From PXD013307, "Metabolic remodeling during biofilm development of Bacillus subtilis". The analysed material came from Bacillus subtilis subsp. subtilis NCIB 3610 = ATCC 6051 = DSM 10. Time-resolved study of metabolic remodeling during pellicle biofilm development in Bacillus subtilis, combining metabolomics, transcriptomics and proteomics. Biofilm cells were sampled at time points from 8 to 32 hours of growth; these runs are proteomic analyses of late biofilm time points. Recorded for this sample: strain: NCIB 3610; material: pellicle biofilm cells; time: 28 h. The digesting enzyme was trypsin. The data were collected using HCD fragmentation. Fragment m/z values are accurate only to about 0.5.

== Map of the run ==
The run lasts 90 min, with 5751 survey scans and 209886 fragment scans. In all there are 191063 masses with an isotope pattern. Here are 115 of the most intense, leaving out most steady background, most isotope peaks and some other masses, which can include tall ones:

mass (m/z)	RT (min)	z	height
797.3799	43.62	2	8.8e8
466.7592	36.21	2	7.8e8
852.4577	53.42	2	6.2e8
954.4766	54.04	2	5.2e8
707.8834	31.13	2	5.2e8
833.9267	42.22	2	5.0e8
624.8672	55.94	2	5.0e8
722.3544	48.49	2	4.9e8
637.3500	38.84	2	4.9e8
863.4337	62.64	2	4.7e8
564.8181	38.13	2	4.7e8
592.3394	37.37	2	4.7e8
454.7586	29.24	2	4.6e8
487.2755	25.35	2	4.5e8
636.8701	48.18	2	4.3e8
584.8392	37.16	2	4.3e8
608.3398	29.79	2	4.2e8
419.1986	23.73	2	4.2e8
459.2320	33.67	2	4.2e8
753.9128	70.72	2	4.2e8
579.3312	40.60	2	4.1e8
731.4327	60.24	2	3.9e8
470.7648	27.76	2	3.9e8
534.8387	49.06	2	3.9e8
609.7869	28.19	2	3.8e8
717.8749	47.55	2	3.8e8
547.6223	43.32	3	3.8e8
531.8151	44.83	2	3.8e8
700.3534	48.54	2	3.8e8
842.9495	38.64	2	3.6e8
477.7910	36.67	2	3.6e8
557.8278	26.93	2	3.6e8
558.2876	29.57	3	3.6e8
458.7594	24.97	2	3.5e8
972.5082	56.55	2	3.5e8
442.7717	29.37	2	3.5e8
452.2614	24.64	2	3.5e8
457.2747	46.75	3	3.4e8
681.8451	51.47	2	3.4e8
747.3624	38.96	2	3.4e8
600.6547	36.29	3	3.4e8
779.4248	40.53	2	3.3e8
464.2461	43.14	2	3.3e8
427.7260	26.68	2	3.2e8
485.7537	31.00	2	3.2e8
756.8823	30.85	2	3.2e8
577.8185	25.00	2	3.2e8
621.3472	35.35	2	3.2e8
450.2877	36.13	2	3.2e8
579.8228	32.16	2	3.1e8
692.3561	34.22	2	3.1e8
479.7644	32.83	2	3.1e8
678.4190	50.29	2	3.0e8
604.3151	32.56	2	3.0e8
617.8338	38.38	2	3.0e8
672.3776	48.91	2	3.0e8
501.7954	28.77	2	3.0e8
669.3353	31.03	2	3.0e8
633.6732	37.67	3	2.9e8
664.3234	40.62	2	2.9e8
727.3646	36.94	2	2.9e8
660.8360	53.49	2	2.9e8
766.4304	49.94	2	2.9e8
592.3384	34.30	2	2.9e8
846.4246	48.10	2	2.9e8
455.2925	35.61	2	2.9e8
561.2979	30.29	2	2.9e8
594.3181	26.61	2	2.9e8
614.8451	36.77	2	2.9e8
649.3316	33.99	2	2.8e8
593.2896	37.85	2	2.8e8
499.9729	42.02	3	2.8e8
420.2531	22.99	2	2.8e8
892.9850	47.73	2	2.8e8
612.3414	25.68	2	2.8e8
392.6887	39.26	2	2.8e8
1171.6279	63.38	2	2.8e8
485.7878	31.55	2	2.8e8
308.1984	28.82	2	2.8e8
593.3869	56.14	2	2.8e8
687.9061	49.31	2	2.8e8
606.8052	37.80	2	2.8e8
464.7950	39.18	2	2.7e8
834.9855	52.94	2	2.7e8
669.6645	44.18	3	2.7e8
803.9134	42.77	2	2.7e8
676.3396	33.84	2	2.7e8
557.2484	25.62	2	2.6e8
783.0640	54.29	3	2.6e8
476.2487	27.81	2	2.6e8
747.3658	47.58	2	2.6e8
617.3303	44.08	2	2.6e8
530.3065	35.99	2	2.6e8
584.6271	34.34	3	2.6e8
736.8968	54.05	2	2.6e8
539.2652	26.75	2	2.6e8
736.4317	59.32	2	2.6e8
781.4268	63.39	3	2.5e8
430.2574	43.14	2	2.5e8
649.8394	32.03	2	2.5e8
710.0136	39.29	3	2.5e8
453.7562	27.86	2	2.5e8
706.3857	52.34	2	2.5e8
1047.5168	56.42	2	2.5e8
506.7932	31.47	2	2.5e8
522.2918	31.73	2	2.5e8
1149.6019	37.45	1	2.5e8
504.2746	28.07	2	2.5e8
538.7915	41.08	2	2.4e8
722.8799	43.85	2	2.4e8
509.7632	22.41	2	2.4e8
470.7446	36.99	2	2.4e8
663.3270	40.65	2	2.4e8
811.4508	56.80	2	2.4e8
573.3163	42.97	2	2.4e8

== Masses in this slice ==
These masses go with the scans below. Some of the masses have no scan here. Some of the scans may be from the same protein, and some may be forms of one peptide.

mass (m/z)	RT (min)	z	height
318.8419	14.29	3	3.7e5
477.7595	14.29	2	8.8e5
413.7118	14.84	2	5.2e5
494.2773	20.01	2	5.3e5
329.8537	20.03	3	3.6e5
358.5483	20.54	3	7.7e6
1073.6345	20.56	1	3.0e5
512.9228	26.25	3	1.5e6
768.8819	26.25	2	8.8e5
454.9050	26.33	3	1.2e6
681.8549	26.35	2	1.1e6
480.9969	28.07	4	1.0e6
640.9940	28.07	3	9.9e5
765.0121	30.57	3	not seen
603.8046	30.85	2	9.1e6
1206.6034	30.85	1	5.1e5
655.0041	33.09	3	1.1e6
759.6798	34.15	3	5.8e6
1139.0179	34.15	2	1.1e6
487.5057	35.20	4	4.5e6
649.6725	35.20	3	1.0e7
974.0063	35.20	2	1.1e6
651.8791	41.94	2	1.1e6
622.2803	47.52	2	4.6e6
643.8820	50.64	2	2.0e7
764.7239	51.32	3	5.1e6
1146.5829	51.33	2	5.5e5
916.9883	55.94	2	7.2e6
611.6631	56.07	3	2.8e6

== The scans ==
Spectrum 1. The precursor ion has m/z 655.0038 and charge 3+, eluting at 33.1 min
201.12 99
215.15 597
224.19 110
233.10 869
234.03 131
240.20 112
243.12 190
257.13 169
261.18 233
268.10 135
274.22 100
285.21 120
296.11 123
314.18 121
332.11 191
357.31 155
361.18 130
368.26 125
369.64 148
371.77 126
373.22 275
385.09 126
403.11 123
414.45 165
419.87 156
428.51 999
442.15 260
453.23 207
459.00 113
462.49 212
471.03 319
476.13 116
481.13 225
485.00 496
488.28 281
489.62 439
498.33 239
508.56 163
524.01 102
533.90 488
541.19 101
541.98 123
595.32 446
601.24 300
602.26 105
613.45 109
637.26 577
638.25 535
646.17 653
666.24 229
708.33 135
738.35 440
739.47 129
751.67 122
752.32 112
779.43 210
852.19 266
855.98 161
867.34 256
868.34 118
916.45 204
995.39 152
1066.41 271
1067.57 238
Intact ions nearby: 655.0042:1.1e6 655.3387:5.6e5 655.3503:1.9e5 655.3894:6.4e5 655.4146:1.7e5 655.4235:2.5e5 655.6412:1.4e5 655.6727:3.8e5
Fragment assignments:
* 361.18 = y3 +TLK
* 498.33 = y4 +H
* 595.32 = y5 +P
* 666.24 = y6 +A
* 779.43 = y7 +I
* 916.45 = y8 +H
* 459.00 = y8^2+
* 508.56 = y9^2+ +V
* 601.24 = y11^2+ +AD
* 708.33 = y13^2+ +DV
* 852.19 = y16^2+ +AES
* 261.18 = b2 +M(+15.99)I
* 332.11 = b3 +A
* 314.18 = b3-H2O
* 233.10 = a2
* 243.12 = b2-H2O or y2-NH3
Peptide: M(+15.99)IAESDVADVHIAPHTLK (prob. 0.99)
Source protein: ATP-dependent protease PrkA (prkA, P39134)

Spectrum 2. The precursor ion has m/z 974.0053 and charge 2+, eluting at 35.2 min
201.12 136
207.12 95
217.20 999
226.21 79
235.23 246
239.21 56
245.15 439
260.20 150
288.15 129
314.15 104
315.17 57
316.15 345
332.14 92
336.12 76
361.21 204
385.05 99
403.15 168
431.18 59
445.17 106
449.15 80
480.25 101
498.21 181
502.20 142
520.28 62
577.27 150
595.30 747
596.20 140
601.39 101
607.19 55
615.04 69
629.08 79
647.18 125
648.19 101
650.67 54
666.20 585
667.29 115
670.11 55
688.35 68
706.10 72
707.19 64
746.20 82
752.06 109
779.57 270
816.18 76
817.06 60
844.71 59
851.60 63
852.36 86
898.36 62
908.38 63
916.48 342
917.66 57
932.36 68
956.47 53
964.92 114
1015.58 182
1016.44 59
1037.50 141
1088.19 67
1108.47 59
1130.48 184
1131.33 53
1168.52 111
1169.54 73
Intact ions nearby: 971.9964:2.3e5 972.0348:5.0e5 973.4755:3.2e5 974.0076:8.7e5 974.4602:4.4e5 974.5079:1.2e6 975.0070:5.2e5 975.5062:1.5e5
Compared with scan 1, this peptide measures about 15.99 Da lighter. Shared peaks include that scan's y3, y4, y5, y6, y7, y8, y11^2+ and y16^2+. Shifted by that mass: that scan's b2 to 245.15, b3 to 316.15.
Fragment assignments:
* 260.20 = y2 +LK
* 361.21 = y3 +T
* 498.21 = y4 +H
* 595.30 = y5 +P
* 666.20 = y6 +A
* 779.57 = y7 +I
* 916.48 = y8 +H
* 1015.58 = y9 +V
* 1130.48 = y10 +D
* 601.39 = y11^2+ +A
* 752.06 = y14^2+ +SDV
* 852.36 = y16^2+ +AE
* 908.38 = y17^2+ +I
* 245.15 = b2 +MI
* 316.15 = b3 +A
* 445.17 = b4 +E
* 647.18 = b6 +SD
* 746.20 = b7 +V
* 932.36 = b9 +AD
* 1168.52 = b11 +VH
* 480.25 = y4-H2O
* 577.27 = y5-H2O
* 629.08 = b6-H2O
* 217.20 = a2
* 288.15 = a3
* 964.92 = precursor-H2O^2+
* 596.20 = y5 iso1
* 667.29 = y6 iso1
* 917.66 = y8 iso1
* 1016.44 = y9 iso1
* 1131.33 = y10 iso1
* 1169.54 = b11 iso1
Peptide: MIAESDVADVHIAPHTLK (prob. 0.99)
Source protein: ATP-dependent protease PrkA (prkA, P39134)

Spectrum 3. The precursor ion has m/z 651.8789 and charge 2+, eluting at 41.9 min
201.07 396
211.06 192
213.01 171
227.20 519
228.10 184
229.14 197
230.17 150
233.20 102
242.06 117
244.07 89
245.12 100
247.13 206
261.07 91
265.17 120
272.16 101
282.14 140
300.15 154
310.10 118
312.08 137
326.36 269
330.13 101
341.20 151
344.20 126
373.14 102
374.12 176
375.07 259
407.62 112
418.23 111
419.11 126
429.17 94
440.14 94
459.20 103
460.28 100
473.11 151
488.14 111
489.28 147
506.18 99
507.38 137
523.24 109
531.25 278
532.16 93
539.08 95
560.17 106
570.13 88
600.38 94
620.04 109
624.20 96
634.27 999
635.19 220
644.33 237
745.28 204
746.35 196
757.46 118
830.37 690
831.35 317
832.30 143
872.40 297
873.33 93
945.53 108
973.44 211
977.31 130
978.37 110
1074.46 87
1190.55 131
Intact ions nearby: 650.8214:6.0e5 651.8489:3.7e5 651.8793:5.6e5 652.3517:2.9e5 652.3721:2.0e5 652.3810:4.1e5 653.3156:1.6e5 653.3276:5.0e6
Fragment assignments:
* 374.12 = y3 +NLK
* 634.27 = y5 +PY
* 830.37 = y7 +PV
* 977.31 = y8 +M(+15.99)
* 489.28 = y8^2+
* 227.20 = b2 +II
* 326.36 = b3 +V
* 473.11 = b4 +M(+15.99)
* 570.13 = b5 +P
* 242.06 = y2-H2O
* 635.19 = y5 iso1
* 831.35 = y7 iso1
Peptide: IIVM(+15.99)PVPYNLK (prob. 0.99)
Source protein: ATP-dependent protease PrkA (prkA, P39134)

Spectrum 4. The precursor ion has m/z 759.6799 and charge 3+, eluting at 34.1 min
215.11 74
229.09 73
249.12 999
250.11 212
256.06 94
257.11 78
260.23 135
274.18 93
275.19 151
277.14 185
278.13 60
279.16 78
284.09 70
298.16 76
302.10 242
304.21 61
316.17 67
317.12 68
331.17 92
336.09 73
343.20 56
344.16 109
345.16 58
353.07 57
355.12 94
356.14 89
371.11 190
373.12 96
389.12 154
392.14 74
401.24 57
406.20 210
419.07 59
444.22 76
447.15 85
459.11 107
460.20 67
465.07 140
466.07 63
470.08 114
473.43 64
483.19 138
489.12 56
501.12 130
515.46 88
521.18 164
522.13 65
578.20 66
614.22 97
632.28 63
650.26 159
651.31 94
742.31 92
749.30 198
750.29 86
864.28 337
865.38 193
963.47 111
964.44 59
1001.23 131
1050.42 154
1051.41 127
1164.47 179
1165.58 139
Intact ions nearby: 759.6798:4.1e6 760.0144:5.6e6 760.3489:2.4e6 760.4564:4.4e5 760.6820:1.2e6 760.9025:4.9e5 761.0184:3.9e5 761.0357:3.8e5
Fragment assignments:
* 275.19 = y2 +KK
* 406.20 = y3 +M
* 521.18 = y4 +D
* 650.26 = y5 +E
* 749.30 = y6 +V
* 864.28 = y7 +D
* 963.47 = y8 +V
* 1050.42 = y9 +S
* 1164.47 = y10 +N
* 1001.23 = y18^2+
* 277.14 = b2 +LY
* 392.14 = b3 +D
* 578.20 = b5 +GE
* 447.15 = b8^2+ +SVE
* 614.22 = b11^2+ +GYN
* 632.28 = y5-H2O
* 249.12 = a2
* 389.12 = y3-NH3 or y10^3+
* 522.13 = y4 iso1
* 750.29 = y6 iso1
* 865.38 = y7 iso1
* 964.44 = y8 iso1
* 1051.41 = y9 iso1
* 1165.58 = y10 iso1
Peptide: LYDGESVEGYNSVDVEDMKK (prob. 0.99)
Source protein: ATP-dependent protease PrkA (prkA, P39134)

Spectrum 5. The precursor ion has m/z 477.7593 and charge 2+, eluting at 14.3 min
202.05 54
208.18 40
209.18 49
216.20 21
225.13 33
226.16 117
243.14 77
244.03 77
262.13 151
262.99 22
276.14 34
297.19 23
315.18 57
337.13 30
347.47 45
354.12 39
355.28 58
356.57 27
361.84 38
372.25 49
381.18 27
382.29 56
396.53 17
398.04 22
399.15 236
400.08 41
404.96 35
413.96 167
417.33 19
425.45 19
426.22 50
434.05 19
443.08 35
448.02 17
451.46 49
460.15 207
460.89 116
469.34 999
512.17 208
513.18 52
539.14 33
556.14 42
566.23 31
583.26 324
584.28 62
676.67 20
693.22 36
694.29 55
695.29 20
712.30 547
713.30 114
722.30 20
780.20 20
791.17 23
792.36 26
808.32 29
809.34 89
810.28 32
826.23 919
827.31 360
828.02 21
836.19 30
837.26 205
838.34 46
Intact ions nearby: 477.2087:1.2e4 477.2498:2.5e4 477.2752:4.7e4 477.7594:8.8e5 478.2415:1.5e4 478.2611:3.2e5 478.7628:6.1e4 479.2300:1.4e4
Fragment assignments:
* 262.13 = y2 +SR
* 399.15 = y3 +H
* 512.17 = y4 +L
* 583.26 = y5 +A
* 712.30 = y6 +E
* 826.23 = y7 +N
* 413.96 = y7^2+
* 243.14 = b2 +KN
* 372.25 = b3 +E
* 443.08 = b4 +A
* 693.22 = b6 +LH
* 381.18 = y3-H2O
* 566.23 = y5-NH3
* 694.29 = y6-H2O
* 808.32 = y7-H2O
* 809.34 = y7-NH3
* 225.13 = b2-H2O
* 226.16 = b2-NH3
* 354.12 = b3-H2O
* 426.22 = b4-NH3
* 539.14 = b5-NH3
* 400.08 = y3 iso1
* 513.18 = y4 iso1
* 584.28 = y5 iso1
* 713.30 = y6 iso1
* 810.28 = y7-NH3 iso1
* 827.31 = y7 iso1
Peptide: KNEALHSR (prob. 0.99)
Source protein: ATP-dependent protease PrkA (prkA, P39134)

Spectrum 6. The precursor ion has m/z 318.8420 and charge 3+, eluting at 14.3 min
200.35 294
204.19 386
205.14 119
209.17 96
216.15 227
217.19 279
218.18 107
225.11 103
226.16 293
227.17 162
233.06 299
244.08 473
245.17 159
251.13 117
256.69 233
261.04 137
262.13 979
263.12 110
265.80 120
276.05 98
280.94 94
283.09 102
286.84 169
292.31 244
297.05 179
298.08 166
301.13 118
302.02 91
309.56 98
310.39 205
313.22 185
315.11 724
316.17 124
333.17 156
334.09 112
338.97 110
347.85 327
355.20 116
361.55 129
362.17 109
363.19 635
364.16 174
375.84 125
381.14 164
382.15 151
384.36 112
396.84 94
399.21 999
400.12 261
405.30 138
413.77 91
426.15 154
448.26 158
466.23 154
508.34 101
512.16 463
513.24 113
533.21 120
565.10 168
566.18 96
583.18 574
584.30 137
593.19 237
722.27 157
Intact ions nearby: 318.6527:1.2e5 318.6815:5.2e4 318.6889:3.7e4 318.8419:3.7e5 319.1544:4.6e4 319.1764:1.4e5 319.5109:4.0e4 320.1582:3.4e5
The same neutral mass as scan 5, in a different charge state and at about the same time. The peaks in common include that scan's y2, y3, y4, y5 and y7^2+.
Fragment assignments:
* 262.13 = y2 +SR
* 399.21 = y3 +H
* 512.16 = y4 +L
* 256.69 = y4^2+
* 583.18 = y5 +A
* 292.31 = y5^2+
* 413.77 = y7^2+ +NE
* 225.11 = b2-H2O
* 400.12 = y3 iso1
* 513.24 = y4 iso1
* 584.30 = y5 iso1
Peptide: KNEALHSR (prob. 0.99)
Source protein: ATP-dependent protease PrkA (prkA, P39134)

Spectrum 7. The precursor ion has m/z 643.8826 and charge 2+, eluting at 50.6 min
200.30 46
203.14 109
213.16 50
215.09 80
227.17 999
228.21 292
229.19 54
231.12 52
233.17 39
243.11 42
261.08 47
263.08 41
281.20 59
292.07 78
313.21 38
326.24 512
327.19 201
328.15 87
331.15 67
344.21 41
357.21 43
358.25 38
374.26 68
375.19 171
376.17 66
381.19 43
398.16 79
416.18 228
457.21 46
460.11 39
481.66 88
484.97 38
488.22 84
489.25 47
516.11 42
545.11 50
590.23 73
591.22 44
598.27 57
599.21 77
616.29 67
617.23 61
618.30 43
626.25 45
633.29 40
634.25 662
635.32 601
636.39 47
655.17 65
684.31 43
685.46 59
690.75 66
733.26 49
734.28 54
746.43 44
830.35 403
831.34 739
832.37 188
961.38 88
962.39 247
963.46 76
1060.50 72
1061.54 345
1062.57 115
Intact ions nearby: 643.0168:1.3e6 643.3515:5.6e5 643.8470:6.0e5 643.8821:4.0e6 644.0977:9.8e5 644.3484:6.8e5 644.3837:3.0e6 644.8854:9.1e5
Compared with scan 3, this peptide measures about 15.99 Da lighter. The peaks in common include that scan's b2, b3, y3, y5 and y7. Shifted by that mass, divided by the ion's charge: that scan's b4 to 457.21, y8 to 961.38, y8^2+ to 481.66.
Fragment assignments:
* 374.26 = y3 +NLK
* 634.25 = y5 +PY
* 830.35 = y7 +PV
* 416.18 = y7^2+
* 961.38 = y8 +M
* 481.66 = y8^2+
* 1060.50 = y9 +V
* 227.17 = b2 +II
* 326.24 = b3 +V
* 457.21 = b4 +M
* 243.11 = y2-NH3
* 357.21 = y3-NH3
* 616.29 = y5-H2O
Peptide: IIVMPVPYNLK (prob. 0.99)
Source protein: ATP-dependent protease PrkA (prkA, P39134)

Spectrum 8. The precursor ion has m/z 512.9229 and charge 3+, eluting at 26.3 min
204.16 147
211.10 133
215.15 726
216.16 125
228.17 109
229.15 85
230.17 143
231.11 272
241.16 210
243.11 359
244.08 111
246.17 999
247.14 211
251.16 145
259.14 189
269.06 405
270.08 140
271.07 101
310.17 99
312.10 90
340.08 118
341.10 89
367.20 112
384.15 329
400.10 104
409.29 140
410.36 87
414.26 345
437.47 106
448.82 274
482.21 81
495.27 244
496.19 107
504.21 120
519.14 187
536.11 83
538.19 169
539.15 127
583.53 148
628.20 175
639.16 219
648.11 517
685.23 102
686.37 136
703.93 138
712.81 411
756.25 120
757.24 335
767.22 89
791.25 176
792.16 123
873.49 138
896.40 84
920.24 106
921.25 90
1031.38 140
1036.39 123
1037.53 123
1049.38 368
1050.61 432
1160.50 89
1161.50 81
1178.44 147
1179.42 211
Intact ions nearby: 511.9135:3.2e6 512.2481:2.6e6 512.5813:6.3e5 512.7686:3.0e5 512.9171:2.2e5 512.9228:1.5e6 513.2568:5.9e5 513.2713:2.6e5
Fragment assignments:
* 246.17 = y2 +VK
* 873.49 = y8
* 437.47 = y8^2+
* 1036.39 = y9 +Y
* 519.14 = y9^2+
* 583.53 = y10^2+ +E
* 648.11 = y11^2+ +E
* 712.81 = y12^2+ +E
* 243.11 = b2 +LE
* 228.17 = y2-H2O
* 215.15 = a2
Peptide: LEEEYGGRIEDVK (prob. 0.99)
Source protein: ATP-dependent protease PrkA (prkA, P39134)

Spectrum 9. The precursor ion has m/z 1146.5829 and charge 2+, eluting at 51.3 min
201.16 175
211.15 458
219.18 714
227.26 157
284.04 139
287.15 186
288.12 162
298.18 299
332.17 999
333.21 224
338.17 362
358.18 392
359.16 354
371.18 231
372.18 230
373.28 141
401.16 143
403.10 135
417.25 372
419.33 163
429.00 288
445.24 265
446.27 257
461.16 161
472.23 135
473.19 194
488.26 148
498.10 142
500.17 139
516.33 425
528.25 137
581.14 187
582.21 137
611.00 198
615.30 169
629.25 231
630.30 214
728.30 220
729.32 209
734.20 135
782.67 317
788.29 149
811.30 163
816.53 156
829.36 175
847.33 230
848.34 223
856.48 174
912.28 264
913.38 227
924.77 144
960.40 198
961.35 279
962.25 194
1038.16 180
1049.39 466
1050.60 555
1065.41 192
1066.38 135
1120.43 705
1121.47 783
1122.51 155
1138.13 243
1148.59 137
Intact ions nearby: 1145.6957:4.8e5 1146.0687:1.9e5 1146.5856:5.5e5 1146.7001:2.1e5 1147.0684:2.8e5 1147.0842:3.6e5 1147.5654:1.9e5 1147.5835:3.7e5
Fragment assignments:
* 338.17 = y2 +YR
* 811.30 = y6
* 912.28 = y7 +T
* 1049.39 = y8 +H
* 1120.43 = y9 +A
* 219.18 = b2 +FA
* 332.17 = b3 +L
* 445.24 = b4 +I
* 847.33 = b8
* 960.40 = b9 +L
* 829.36 = b8-H2O
* 417.25 = a4
Peptide: FALISADELIVAHTNETEYR (prob. 0.99)
Source protein: ATP-dependent protease PrkA (prkA, P39134)

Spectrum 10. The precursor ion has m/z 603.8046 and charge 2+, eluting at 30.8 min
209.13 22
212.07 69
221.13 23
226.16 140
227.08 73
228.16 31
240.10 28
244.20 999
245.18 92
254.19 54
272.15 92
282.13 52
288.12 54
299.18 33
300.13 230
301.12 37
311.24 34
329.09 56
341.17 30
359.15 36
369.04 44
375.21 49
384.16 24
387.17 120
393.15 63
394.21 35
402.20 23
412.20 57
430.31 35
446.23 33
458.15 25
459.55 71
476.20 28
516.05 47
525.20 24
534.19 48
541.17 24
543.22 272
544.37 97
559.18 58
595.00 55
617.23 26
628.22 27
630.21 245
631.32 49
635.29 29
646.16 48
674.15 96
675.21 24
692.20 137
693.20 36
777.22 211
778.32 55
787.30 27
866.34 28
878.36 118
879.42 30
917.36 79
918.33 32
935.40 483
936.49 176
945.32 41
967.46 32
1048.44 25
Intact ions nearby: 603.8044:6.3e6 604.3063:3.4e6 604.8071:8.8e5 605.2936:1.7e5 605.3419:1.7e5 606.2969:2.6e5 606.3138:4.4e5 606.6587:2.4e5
Fragment assignments:
* 359.15 = y3 +DPK
* 446.23 = y4 +S
* 543.22 = y5 +P
* 630.21 = y6 +S
* 777.22 = y7 +F
* 878.36 = y8 +T
* 935.40 = y9 +G
* 1048.44 = y10 +I
* 272.15 = b3 +TGI
* 329.09 = b4 +G
* 430.31 = b5 +T
* 226.16 = y2-H2O
* 341.17 = y3-H2O
* 917.36 = y9-H2O
* 412.20 = b5-H2O
* 559.18 = b6-H2O
* 945.32 = b10-H2O
* 402.20 = a5
* 244.20 = y2 or a3
* 544.37 = y5 iso1
* 631.32 = y6 iso1
* 778.32 = y7 iso1
* 879.42 = y8 iso1
* 936.49 = y9 iso1
Peptide: TGIGTFSPSDPK (prob. 0.99)
Source protein: ATP-dependent protease PrkA (prkA, P39134)

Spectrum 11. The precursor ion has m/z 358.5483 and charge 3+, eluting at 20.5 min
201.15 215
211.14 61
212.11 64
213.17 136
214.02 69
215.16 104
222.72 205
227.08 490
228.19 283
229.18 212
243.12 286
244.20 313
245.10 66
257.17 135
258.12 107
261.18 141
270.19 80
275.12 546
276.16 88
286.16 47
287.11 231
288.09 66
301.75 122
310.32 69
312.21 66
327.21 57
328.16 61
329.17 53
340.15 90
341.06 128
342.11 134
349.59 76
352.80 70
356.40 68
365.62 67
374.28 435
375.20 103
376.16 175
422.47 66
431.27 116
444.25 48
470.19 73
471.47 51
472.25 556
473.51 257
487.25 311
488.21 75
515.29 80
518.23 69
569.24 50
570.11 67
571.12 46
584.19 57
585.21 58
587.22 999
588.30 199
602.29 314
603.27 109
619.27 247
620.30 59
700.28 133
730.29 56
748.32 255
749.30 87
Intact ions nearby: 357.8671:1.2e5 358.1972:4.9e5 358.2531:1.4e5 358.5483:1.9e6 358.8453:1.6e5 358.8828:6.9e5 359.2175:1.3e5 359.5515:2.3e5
Fragment assignments:
* 275.12 = y2 +KK
* 374.28 = y3 +V
* 487.25 = y4 +L
* 244.20 = y4^2+
* 602.29 = y5 +D
* 301.75 = y5^2+
* 472.25 = b4
* 587.22 = b5 +D
* 700.28 = b6 +L
* 257.17 = y2-H2O
* 227.08 = b2-NH3
* 341.06 = b3-H2O
* 569.24 = b5-H2O
* 375.20 = y3 iso1
* 488.21 = y4 iso1
* 588.30 = b5 iso1
* 603.27 = y5 iso1
Peptide: RSDIDLVKK (prob. 0.98)
Source protein: ATP-dependent protease PrkA (prkA, P39134)

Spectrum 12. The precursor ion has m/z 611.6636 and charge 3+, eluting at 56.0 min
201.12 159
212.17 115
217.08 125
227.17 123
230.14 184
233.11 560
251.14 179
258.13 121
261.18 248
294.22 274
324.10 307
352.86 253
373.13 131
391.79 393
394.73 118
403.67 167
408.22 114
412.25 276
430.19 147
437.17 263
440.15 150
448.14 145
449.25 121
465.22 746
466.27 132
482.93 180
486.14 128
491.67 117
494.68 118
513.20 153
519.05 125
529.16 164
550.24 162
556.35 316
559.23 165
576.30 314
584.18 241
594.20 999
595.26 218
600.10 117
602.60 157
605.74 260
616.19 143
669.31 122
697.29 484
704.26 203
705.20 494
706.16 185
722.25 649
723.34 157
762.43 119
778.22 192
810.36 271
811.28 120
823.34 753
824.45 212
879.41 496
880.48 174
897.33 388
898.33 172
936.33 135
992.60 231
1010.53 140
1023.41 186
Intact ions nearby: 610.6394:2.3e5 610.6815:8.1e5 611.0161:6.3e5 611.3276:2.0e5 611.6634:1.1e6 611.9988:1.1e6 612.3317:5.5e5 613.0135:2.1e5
Fragment assignments:
* 294.22 = y2 +FK
* 408.22 = y3 +N
* 465.22 = y4 +G
* 594.20 = y5 +E
* 722.25 = y6 +Q
* 823.34 = y7 +T
* 412.25 = y7^2+
* 936.33 = y8 +L
* 1023.41 = y9 +S
* 261.18 = b2 +FL
* 584.18 = b4 +WH
* 697.29 = b5 +L
* 810.36 = b6 +L
* 897.33 = b7 +S
* 1010.53 = b8 +L
* 556.35 = b9^2+ +T
* 448.14 = y4-NH3
* 879.41 = b7-H2O
* 440.15 = b7-H2O^2+
* 233.11 = a2
* 669.31 = a5
* 704.26 = y6-H2O or b12-H2O^2+
* 605.74 = precursor-H2O^3+
* 466.27 = y4 iso1
* 595.26 = y5 iso1
* 723.34 = y6 iso1
* 811.28 = b6 iso1
* 824.45 = y7 iso1
* 880.48 = b7-H2O iso1
* 898.33 = b7 iso1
Peptide: FLWHLLSLTQEGNFK (prob. 0.99)
Source protein: ATP-dependent protease PrkA (prkA, P39134)

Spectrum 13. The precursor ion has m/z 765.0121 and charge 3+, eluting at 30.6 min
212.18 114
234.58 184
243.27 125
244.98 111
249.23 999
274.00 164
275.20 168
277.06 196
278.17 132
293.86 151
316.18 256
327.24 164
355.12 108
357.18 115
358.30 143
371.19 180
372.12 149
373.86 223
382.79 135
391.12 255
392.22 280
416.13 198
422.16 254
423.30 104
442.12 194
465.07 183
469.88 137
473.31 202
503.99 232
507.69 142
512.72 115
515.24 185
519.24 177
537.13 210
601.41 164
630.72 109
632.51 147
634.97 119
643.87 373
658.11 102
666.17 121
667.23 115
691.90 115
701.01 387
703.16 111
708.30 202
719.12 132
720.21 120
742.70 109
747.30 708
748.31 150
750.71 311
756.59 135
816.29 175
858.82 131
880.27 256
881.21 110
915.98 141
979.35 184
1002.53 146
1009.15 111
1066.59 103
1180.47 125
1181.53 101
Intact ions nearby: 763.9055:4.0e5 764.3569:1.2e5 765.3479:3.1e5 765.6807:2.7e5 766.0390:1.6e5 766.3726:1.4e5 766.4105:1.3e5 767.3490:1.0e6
Relative to scan 4, the neutral mass is about 16.00 Da heavier. Recurring here: that scan's b2, b3 and y2. Moved by the same mass: that scan's y3 to 422.16, y4 to 537.13, y5 to 666.17, y7 to 880.27, y8 to 979.35.
Fragment assignments:
* 275.20 = y2 +KK
* 422.16 = y3 +M(+15.99)
* 537.13 = y4 +D
* 666.17 = y5 +E
* 880.27 = y7 +DV
* 979.35 = y8 +V
* 1180.47 = y10 +NS
* 701.01 = y12^2+ +GY
* 858.82 = y15^2+ +SVE
* 277.06 = b2 +LY
* 392.22 = b3 +D
* 747.30 = y6-H2O
* 249.23 = a2
* 748.31 = y6-H2O iso1
* 881.21 = y7 iso1
* 1181.53 = y10 iso1
Peptide: LYDGESVEGYNSVDVEDM(+15.99)KK (prob. 0.99)
Source protein: ATP-dependent protease PrkA (prkA, P39134)

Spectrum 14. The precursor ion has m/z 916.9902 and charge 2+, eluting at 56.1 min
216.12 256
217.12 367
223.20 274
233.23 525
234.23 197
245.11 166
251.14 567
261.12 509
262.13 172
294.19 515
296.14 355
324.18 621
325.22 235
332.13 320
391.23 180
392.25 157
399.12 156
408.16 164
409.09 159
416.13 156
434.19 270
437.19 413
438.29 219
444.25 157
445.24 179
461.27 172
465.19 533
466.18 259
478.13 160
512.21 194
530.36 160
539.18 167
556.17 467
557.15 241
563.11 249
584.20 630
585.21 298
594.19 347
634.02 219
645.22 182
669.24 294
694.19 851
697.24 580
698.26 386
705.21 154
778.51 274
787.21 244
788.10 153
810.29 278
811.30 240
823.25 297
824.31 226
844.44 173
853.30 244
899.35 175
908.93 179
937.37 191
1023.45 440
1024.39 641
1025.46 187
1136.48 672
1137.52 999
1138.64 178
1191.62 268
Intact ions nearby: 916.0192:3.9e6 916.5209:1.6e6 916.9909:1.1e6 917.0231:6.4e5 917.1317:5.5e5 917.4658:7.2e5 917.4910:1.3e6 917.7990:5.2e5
The same neutral mass as scan 12, in a different charge state and at about the same time. Shared peaks include that scan's b5, b6, y2, y3, y4, y5, y7 and y9.
Fragment assignments:
* 294.19 = y2 +FK
* 408.16 = y3 +N
* 465.19 = y4 +G
* 594.19 = y5 +E
* 823.25 = y7 +TQ
* 1023.45 = y9 +SL
* 512.21 = y9^2+
* 1136.48 = y10 +L
* 261.12 = b2 +FL
* 584.20 = b4 +WH
* 697.24 = b5 +L
* 810.29 = b6 +L
* 705.21 = y6-NH3
* 669.24 = a5
* 556.17 = a4 or b9^2+
* 585.21 = b4 iso1
Peptide: FLWHLLSLTQEGNFK (prob. 0.99)
Source protein: ATP-dependent protease PrkA (prkA, P39134)

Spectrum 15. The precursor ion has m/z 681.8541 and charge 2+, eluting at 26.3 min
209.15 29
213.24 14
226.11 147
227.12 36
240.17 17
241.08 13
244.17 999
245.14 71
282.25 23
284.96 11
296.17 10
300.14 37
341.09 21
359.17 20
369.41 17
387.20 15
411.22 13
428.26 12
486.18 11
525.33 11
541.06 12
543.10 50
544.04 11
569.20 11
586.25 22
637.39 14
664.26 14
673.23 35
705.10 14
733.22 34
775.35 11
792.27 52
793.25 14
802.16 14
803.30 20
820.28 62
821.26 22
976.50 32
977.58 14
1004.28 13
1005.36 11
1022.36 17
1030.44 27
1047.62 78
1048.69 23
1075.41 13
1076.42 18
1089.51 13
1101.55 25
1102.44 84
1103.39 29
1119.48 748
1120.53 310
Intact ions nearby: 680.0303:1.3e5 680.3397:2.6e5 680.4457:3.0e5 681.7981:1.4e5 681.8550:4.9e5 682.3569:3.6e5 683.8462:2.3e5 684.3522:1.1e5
Compared with scan 10, this peptide measures about 156.10 Da heavier. Recurring here: that scan's y3 and y5. Shifted by that mass: scan 10's b5 to 586.25 (b6 here).
Fragment assignments:
* 244.17 = y2 +PK
* 359.17 = y3 +D
* 543.10 = y5 +PS
* 586.25 = b6
* 733.22 = b7 +F
* 820.28 = b8 +S
* 1119.48 = b11 +PSD
* 226.11 = y2-H2O
* 341.09 = y3-H2O
* 1030.44 = y10-H2O
* 1101.55 = b11-H2O
* 1102.44 = b11-NH3
* 792.27 = a8
* 976.50 = a10
* 544.04 = y5 iso1
* 821.26 = b8 iso1
* 1103.39 = b11-NH3 iso1
* 1120.53 = b11 iso1
Peptide: RTGIGTFSPSDPK (prob. 0.99)
Source protein: ATP-dependent protease PrkA (prkA, P39134)

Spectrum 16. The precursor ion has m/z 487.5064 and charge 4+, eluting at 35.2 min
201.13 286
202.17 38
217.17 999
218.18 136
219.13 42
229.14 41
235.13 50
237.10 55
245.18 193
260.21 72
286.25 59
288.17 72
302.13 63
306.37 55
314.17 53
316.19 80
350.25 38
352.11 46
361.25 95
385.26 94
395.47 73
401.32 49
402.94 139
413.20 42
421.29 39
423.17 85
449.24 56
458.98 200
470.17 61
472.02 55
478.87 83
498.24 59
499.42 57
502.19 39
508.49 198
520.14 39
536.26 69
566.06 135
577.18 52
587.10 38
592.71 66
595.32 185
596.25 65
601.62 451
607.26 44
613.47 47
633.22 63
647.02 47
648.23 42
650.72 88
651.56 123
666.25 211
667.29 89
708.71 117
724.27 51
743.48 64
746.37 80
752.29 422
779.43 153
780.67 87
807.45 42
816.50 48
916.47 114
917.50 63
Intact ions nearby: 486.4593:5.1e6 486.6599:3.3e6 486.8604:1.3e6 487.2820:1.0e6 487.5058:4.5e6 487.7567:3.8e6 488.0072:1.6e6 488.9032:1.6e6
The same neutral mass as scan 2, in a different charge state and at about the same time. Shared peaks include scan 2's y3, y4, y5, y6, y7, y8, y11^2+ and y14^2+.
Fragment assignments:
* 260.21 = y2 +LK
* 361.25 = y3 +T
* 498.24 = y4 +H
* 595.32 = y5 +P
* 666.25 = y6 +A
* 779.43 = y7 +I
* 916.47 = y8 +H
* 458.98 = y8^2+
* 508.49 = y9^2+ +V
* 566.06 = y10^2+ +D
* 601.62 = y11^2+ +A
* 650.72 = y12^2+ +V
* 708.71 = y13^2+ +D
* 752.29 = y14^2+ +S
* 816.50 = y15^2+ +E
* 245.18 = b2 +MI
* 316.19 = b3 +A
* 746.37 = b7
* 217.17 = a2
* 288.17 = a3
* 596.25 = y5 iso1
* 667.29 = y6 iso1
* 917.50 = y8 iso1
Peptide: MIAESDVADVHIAPHTLK (prob. 0.99)
Source protein: ATP-dependent protease PrkA (prkA, P39134)

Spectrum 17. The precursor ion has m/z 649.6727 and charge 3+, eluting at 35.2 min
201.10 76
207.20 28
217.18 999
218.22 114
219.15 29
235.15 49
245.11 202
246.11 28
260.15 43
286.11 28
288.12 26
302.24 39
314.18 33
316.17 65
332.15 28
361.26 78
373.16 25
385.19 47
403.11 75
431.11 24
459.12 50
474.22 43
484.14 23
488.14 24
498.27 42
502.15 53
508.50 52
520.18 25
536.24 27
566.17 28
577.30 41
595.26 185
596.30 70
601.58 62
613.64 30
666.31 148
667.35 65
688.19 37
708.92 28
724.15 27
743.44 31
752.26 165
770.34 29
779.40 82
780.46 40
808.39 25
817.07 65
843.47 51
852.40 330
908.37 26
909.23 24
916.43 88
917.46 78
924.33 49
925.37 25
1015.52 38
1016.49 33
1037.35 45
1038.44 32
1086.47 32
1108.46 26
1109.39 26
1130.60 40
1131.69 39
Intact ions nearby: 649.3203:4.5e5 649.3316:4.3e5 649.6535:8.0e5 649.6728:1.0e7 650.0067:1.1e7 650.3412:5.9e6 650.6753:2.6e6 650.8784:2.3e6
The same neutral mass as scan 2, at another charge and at about the same time. Shared peaks include that scan's y6, y7, y8, y9, y10, y14^2+, y16^2+ and y17^2+.
Fragment assignments:
* 260.15 = y2 +LK
* 361.26 = y3 +T
* 498.27 = y4 +H
* 595.26 = y5 +P
* 666.31 = y6 +A
* 779.40 = y7 +I
* 916.43 = y8 +H
* 1015.52 = y9 +V
* 1130.60 = y10 +D
* 752.26 = y14^2+
* 852.40 = y16^2+ +AE
* 908.37 = y17^2+ +I
* 245.11 = b2 +MI
* 316.17 = b3 +A
* 577.30 = y5-H2O
* 217.18 = a2
* 288.12 = a3
* 596.30 = y5 iso1
* 667.35 = y6 iso1
* 780.46 = y7 iso1
Peptide: MIAESDVADVHIAPHTLK (prob. 0.99)
Source protein: ATP-dependent protease PrkA (prkA, P39134)

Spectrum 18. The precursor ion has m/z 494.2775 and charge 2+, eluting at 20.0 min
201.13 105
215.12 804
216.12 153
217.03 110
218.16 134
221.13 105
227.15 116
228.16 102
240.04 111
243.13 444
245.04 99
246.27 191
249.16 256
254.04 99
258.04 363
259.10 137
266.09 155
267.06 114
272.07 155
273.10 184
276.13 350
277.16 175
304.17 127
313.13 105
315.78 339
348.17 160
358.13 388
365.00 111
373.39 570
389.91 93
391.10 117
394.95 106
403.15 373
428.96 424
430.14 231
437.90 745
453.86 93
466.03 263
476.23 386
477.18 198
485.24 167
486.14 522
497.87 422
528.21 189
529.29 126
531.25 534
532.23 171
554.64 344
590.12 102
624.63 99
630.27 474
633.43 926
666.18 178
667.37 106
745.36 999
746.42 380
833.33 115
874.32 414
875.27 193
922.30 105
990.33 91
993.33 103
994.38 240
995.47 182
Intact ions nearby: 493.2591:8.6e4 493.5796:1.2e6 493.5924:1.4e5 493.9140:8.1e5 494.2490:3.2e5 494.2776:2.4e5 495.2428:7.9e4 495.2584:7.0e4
Fragment assignments:
* 304.17 = y2 +ER
* 403.15 = y3 +V
* 531.25 = y4 +K
* 266.09 = y4^2+
* 630.27 = y5 +V
* 315.78 = y5^2+
* 745.36 = y6 +D
* 373.39 = y6^2+
* 874.32 = y7 +E
* 437.90 = y7^2+
* 243.13 = b2 +IE
* 358.13 = b3 +D
* 215.12 = a2
* 485.24 = precursor-H2O^2+
* 532.23 = y4 iso1
* 746.42 = y6 iso1
* 875.27 = y7 iso1
Peptide: IEDVKVER (prob. 0.99)
Source protein: ATP-dependent protease PrkA (prkA, P39134)

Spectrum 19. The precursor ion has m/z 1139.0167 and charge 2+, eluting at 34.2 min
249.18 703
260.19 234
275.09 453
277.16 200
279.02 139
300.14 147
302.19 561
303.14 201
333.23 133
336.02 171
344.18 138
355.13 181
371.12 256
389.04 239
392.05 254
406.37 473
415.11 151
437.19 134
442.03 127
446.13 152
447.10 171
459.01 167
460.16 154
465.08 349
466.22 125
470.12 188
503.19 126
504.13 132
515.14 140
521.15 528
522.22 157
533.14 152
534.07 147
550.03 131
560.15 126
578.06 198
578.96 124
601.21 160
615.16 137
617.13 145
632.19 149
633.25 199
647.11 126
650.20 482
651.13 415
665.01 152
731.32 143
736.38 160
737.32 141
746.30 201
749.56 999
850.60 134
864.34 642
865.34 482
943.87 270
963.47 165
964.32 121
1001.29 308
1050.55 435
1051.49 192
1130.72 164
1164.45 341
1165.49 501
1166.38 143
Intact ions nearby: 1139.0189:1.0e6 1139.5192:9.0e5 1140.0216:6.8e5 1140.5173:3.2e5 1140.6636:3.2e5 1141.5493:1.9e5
Same neutral mass as scan 4, at another charge and at about the same time. Recurring here: that scan's y2, y4, y5, y7, y8, y9, y10 and y18^2+.
Fragment assignments:
* 275.09 = y2 +KK
* 521.15 = y4 +DM
* 650.20 = y5 +E
* 864.34 = y7 +DV
* 963.47 = y8 +V
* 1050.55 = y9 +S
* 1164.45 = y10 +N
* 1001.29 = y18^2+
* 277.16 = b2 +LY
* 392.05 = b3 +D
* 578.06 = b5 +GE
* 503.19 = y4-H2O
* 504.13 = y4-NH3
* 632.19 = y5-H2O
* 731.32 = y6-H2O
* 560.15 = b5-H2O
* 647.11 = b6-H2O
* 746.30 = b7-H2O
* 249.18 = a2
* 522.22 = y4 iso1
* 964.32 = y8 iso1
* 1051.49 = y9 iso1
Peptide: LYDGESVEGYNSVDVEDMKK (prob. 0.99)
Source protein: ATP-dependent protease PrkA (prkA, P39134)

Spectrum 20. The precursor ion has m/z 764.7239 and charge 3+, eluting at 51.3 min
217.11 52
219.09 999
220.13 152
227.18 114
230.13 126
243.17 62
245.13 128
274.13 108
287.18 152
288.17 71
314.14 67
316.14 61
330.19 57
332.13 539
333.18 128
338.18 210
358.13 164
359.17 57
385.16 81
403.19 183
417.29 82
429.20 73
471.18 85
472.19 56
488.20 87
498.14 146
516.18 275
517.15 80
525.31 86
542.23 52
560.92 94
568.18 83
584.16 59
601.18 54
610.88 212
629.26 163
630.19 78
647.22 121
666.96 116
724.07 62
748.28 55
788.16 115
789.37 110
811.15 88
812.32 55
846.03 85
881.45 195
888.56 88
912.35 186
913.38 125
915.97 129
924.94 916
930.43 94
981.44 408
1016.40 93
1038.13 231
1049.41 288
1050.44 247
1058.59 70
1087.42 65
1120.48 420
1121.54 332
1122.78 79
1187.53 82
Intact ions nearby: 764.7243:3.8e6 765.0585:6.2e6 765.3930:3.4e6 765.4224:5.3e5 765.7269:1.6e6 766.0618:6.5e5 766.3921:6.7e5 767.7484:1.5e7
Same neutral mass as scan 9, in a different charge state and at about the same time. Recurring here: scan 9's b2, b3, y2, y7, y8 and y9.
Fragment assignments:
* 338.18 = y2 +YR
* 568.18 = y4 +TE
* 912.35 = y7 +TNE
* 1049.41 = y8 +H
* 525.31 = y8^2+
* 1120.48 = y9 +A
* 560.92 = y9^2+
* 666.96 = y11^2+ +IV
* 788.16 = y13^2+ +EL
* 924.94 = y16^2+ +SAD
* 981.44 = y17^2+ +I
* 219.09 = b2 +FA
* 332.13 = b3 +L
* 601.18 = y10-H2O^2+
* 314.14 = b3-H2O
* 417.29 = a4
* 1121.54 = y9 iso1
Peptide: FALISADELIVAHTNETEYR (prob. 0.98)
Source protein: ATP-dependent protease PrkA (prkA, P39134)

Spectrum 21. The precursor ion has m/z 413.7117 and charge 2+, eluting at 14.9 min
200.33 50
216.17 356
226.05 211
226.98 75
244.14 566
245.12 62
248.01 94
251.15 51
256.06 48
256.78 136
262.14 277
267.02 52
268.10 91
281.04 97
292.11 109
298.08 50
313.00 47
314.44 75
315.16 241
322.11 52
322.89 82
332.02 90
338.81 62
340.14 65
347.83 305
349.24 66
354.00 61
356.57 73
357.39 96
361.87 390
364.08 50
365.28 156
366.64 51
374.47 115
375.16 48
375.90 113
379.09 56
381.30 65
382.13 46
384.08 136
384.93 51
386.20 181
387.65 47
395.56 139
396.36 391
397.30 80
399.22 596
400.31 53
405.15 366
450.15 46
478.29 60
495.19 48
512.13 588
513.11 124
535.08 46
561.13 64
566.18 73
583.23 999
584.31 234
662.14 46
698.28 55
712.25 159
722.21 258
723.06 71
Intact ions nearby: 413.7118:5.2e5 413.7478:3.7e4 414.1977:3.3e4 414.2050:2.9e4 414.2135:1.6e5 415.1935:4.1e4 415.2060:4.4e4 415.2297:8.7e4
Compared with scan 5, this peptide measures about 128.10 Da lighter. Recurring here: scan 5's y2, y3, y4, y5 and y6. Shifted by that mass: that scan's b3 to 244.14 (b2 here), b4 to 315.16 (b3 here).
Fragment assignments:
* 262.14 = y2 +SR
* 399.22 = y3 +H
* 512.13 = y4 +L
* 256.78 = y4^2+
* 583.23 = y5 +A
* 292.11 = y5^2+
* 712.25 = y6 +E
* 244.14 = b2 +NE
* 315.16 = b3 +A
* 226.05 = b2-H2O
* 298.08 = b3-NH3
* 216.17 = a2
* 513.11 = y4 iso1
* 584.31 = y5 iso1
Peptide: NEALHSR (prob. 0.99)
Source protein: ATP-dependent protease PrkA (prkA, P39134)

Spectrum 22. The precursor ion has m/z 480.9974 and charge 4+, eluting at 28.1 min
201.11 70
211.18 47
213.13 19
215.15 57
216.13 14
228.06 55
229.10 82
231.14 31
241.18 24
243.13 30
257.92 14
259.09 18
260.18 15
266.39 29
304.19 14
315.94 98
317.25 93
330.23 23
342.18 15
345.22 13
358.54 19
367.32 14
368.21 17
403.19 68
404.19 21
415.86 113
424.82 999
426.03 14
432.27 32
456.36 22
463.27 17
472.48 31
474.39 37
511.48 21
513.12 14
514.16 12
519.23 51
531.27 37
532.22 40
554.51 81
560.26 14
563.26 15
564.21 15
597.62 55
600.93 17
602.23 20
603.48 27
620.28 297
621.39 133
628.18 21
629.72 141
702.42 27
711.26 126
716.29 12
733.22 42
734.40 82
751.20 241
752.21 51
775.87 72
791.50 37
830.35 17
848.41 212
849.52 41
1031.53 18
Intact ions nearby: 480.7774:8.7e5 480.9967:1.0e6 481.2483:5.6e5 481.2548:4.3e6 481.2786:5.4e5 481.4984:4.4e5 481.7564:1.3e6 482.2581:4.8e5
Compared with scan 8, the neutral mass is about 384.21 Da heavier. The peaks in common include scan 8's b2. Shifted by that mass, divided by the ion's charge: scan 8's y8^2+ to 629.72 (y11^2+ here), y9^2+ to 711.26 (y12^2+ here).
Fragment assignments:
* 403.19 = y3 +VER
* 531.27 = y4 +K
* 266.39 = y4^2+
* 315.94 = y5^2+ +V
* 629.72 = y11^2+
* 711.26 = y12^2+ +Y
* 243.13 = b2 +LE
* 620.28 = y11-H2O^2+
* 554.51 = y14-H2O^3+
* 215.15 = a2
* 404.19 = y3 iso1
Peptide: LEEEYGGRIEDVKVER (prob. 0.99)
Source protein: ATP-dependent protease PrkA (prkA, P39134)

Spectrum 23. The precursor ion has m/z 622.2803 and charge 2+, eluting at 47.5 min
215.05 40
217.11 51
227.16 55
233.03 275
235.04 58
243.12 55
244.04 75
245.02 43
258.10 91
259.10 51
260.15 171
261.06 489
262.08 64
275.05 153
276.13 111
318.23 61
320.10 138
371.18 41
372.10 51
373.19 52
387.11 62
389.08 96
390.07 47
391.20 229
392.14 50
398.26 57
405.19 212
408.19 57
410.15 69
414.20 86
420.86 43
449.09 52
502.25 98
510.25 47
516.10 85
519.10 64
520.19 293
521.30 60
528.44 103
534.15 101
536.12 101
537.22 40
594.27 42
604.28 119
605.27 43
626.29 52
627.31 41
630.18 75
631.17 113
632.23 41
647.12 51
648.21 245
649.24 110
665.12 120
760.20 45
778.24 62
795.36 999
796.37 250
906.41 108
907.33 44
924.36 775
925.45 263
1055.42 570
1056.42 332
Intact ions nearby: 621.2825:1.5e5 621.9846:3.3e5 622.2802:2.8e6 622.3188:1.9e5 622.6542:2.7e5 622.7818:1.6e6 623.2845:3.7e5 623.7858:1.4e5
Fragment assignments:
* 260.15 = y2 +LK
* 391.20 = y3 +M
* 520.19 = y4 +E
* 648.21 = y5 +Q
* 795.36 = y6 +F
* 398.26 = y6^2+
* 924.36 = y7 +E
* 1055.42 = y8 +M
* 528.44 = y8^2+
* 320.10 = b3 +GMM
* 449.09 = b4 +E
* 243.12 = y2-NH3
* 373.19 = y3-H2O
* 502.25 = y4-H2O
* 630.18 = y5-H2O
* 631.17 = y5-NH3
* 778.24 = y6-NH3
* 906.41 = y7-H2O
* 392.14 = y3 iso1
* 521.30 = y4 iso1
* 632.23 = y5-NH3 iso1
* 649.24 = y5 iso1
* 796.37 = y6 iso1
* 925.45 = y7 iso1
* 1056.42 = y8 iso1
Peptide: GMMEFQEMLK (prob. 0.99)
Source protein: ATP-dependent protease PrkA (prkA, P39134)

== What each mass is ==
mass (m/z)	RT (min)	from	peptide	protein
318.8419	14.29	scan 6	KNEALHSR	prkA
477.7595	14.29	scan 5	KNEALHSR	prkA
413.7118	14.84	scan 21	NEALHSR	prkA
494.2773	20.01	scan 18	IEDVKVER	prkA
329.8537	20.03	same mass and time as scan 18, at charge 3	IEDVKVER	prkA
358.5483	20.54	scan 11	RSDIDLVKK	prkA
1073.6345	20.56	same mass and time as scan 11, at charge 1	RSDIDLVKK	prkA
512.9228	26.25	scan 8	LEEEYGGRIEDVK	prkA
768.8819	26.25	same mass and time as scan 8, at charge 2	LEEEYGGRIEDVK	prkA
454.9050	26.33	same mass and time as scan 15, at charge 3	RTGIGTFSPSDPK	prkA
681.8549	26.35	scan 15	RTGIGTFSPSDPK	prkA
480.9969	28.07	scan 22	LEEEYGGRIEDVKVER	prkA
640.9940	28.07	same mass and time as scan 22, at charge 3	LEEEYGGRIEDVKVER	prkA
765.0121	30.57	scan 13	LYDGESVEGYNSVDVEDM(+15.99)KK	prkA
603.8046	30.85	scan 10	TGIGTFSPSDPK	prkA
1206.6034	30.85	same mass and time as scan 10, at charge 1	TGIGTFSPSDPK	prkA
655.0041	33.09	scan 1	M(+15.99)IAESDVADVHIAPHTLK	prkA
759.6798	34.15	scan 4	LYDGESVEGYNSVDVEDMKK	prkA
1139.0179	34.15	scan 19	LYDGESVEGYNSVDVEDMKK	prkA
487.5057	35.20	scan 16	MIAESDVADVHIAPHTLK	prkA
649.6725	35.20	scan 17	MIAESDVADVHIAPHTLK	prkA
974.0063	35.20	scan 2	MIAESDVADVHIAPHTLK	prkA
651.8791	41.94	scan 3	IIVM(+15.99)PVPYNLK	prkA
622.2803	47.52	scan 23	GMMEFQEMLK	prkA
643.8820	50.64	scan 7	IIVMPVPYNLK	prkA
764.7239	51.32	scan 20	FALISADELIVAHTNETEYR	prkA
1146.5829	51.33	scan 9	FALISADELIVAHTNETEYR	prkA
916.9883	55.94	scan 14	FLWHLLSLTQEGNFK	prkA
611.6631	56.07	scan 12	FLWHLLSLTQEGNFK	prkA

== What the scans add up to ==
- Scans 1, 2, 3, 4, 5, 6, 7, 8, 9, 10, 11, 12, 13, 14, 15, 16, 17, 18, 19, 20, 21, 22 and 23: 14 peptides of ATP-dependent protease PrkA (prkA, P39134). These scans cover residues 174-189, 197-209, 249-258, 263-277, 281-300, 307-325, 336-353, 369-377 and 380-399 of its 631 residues.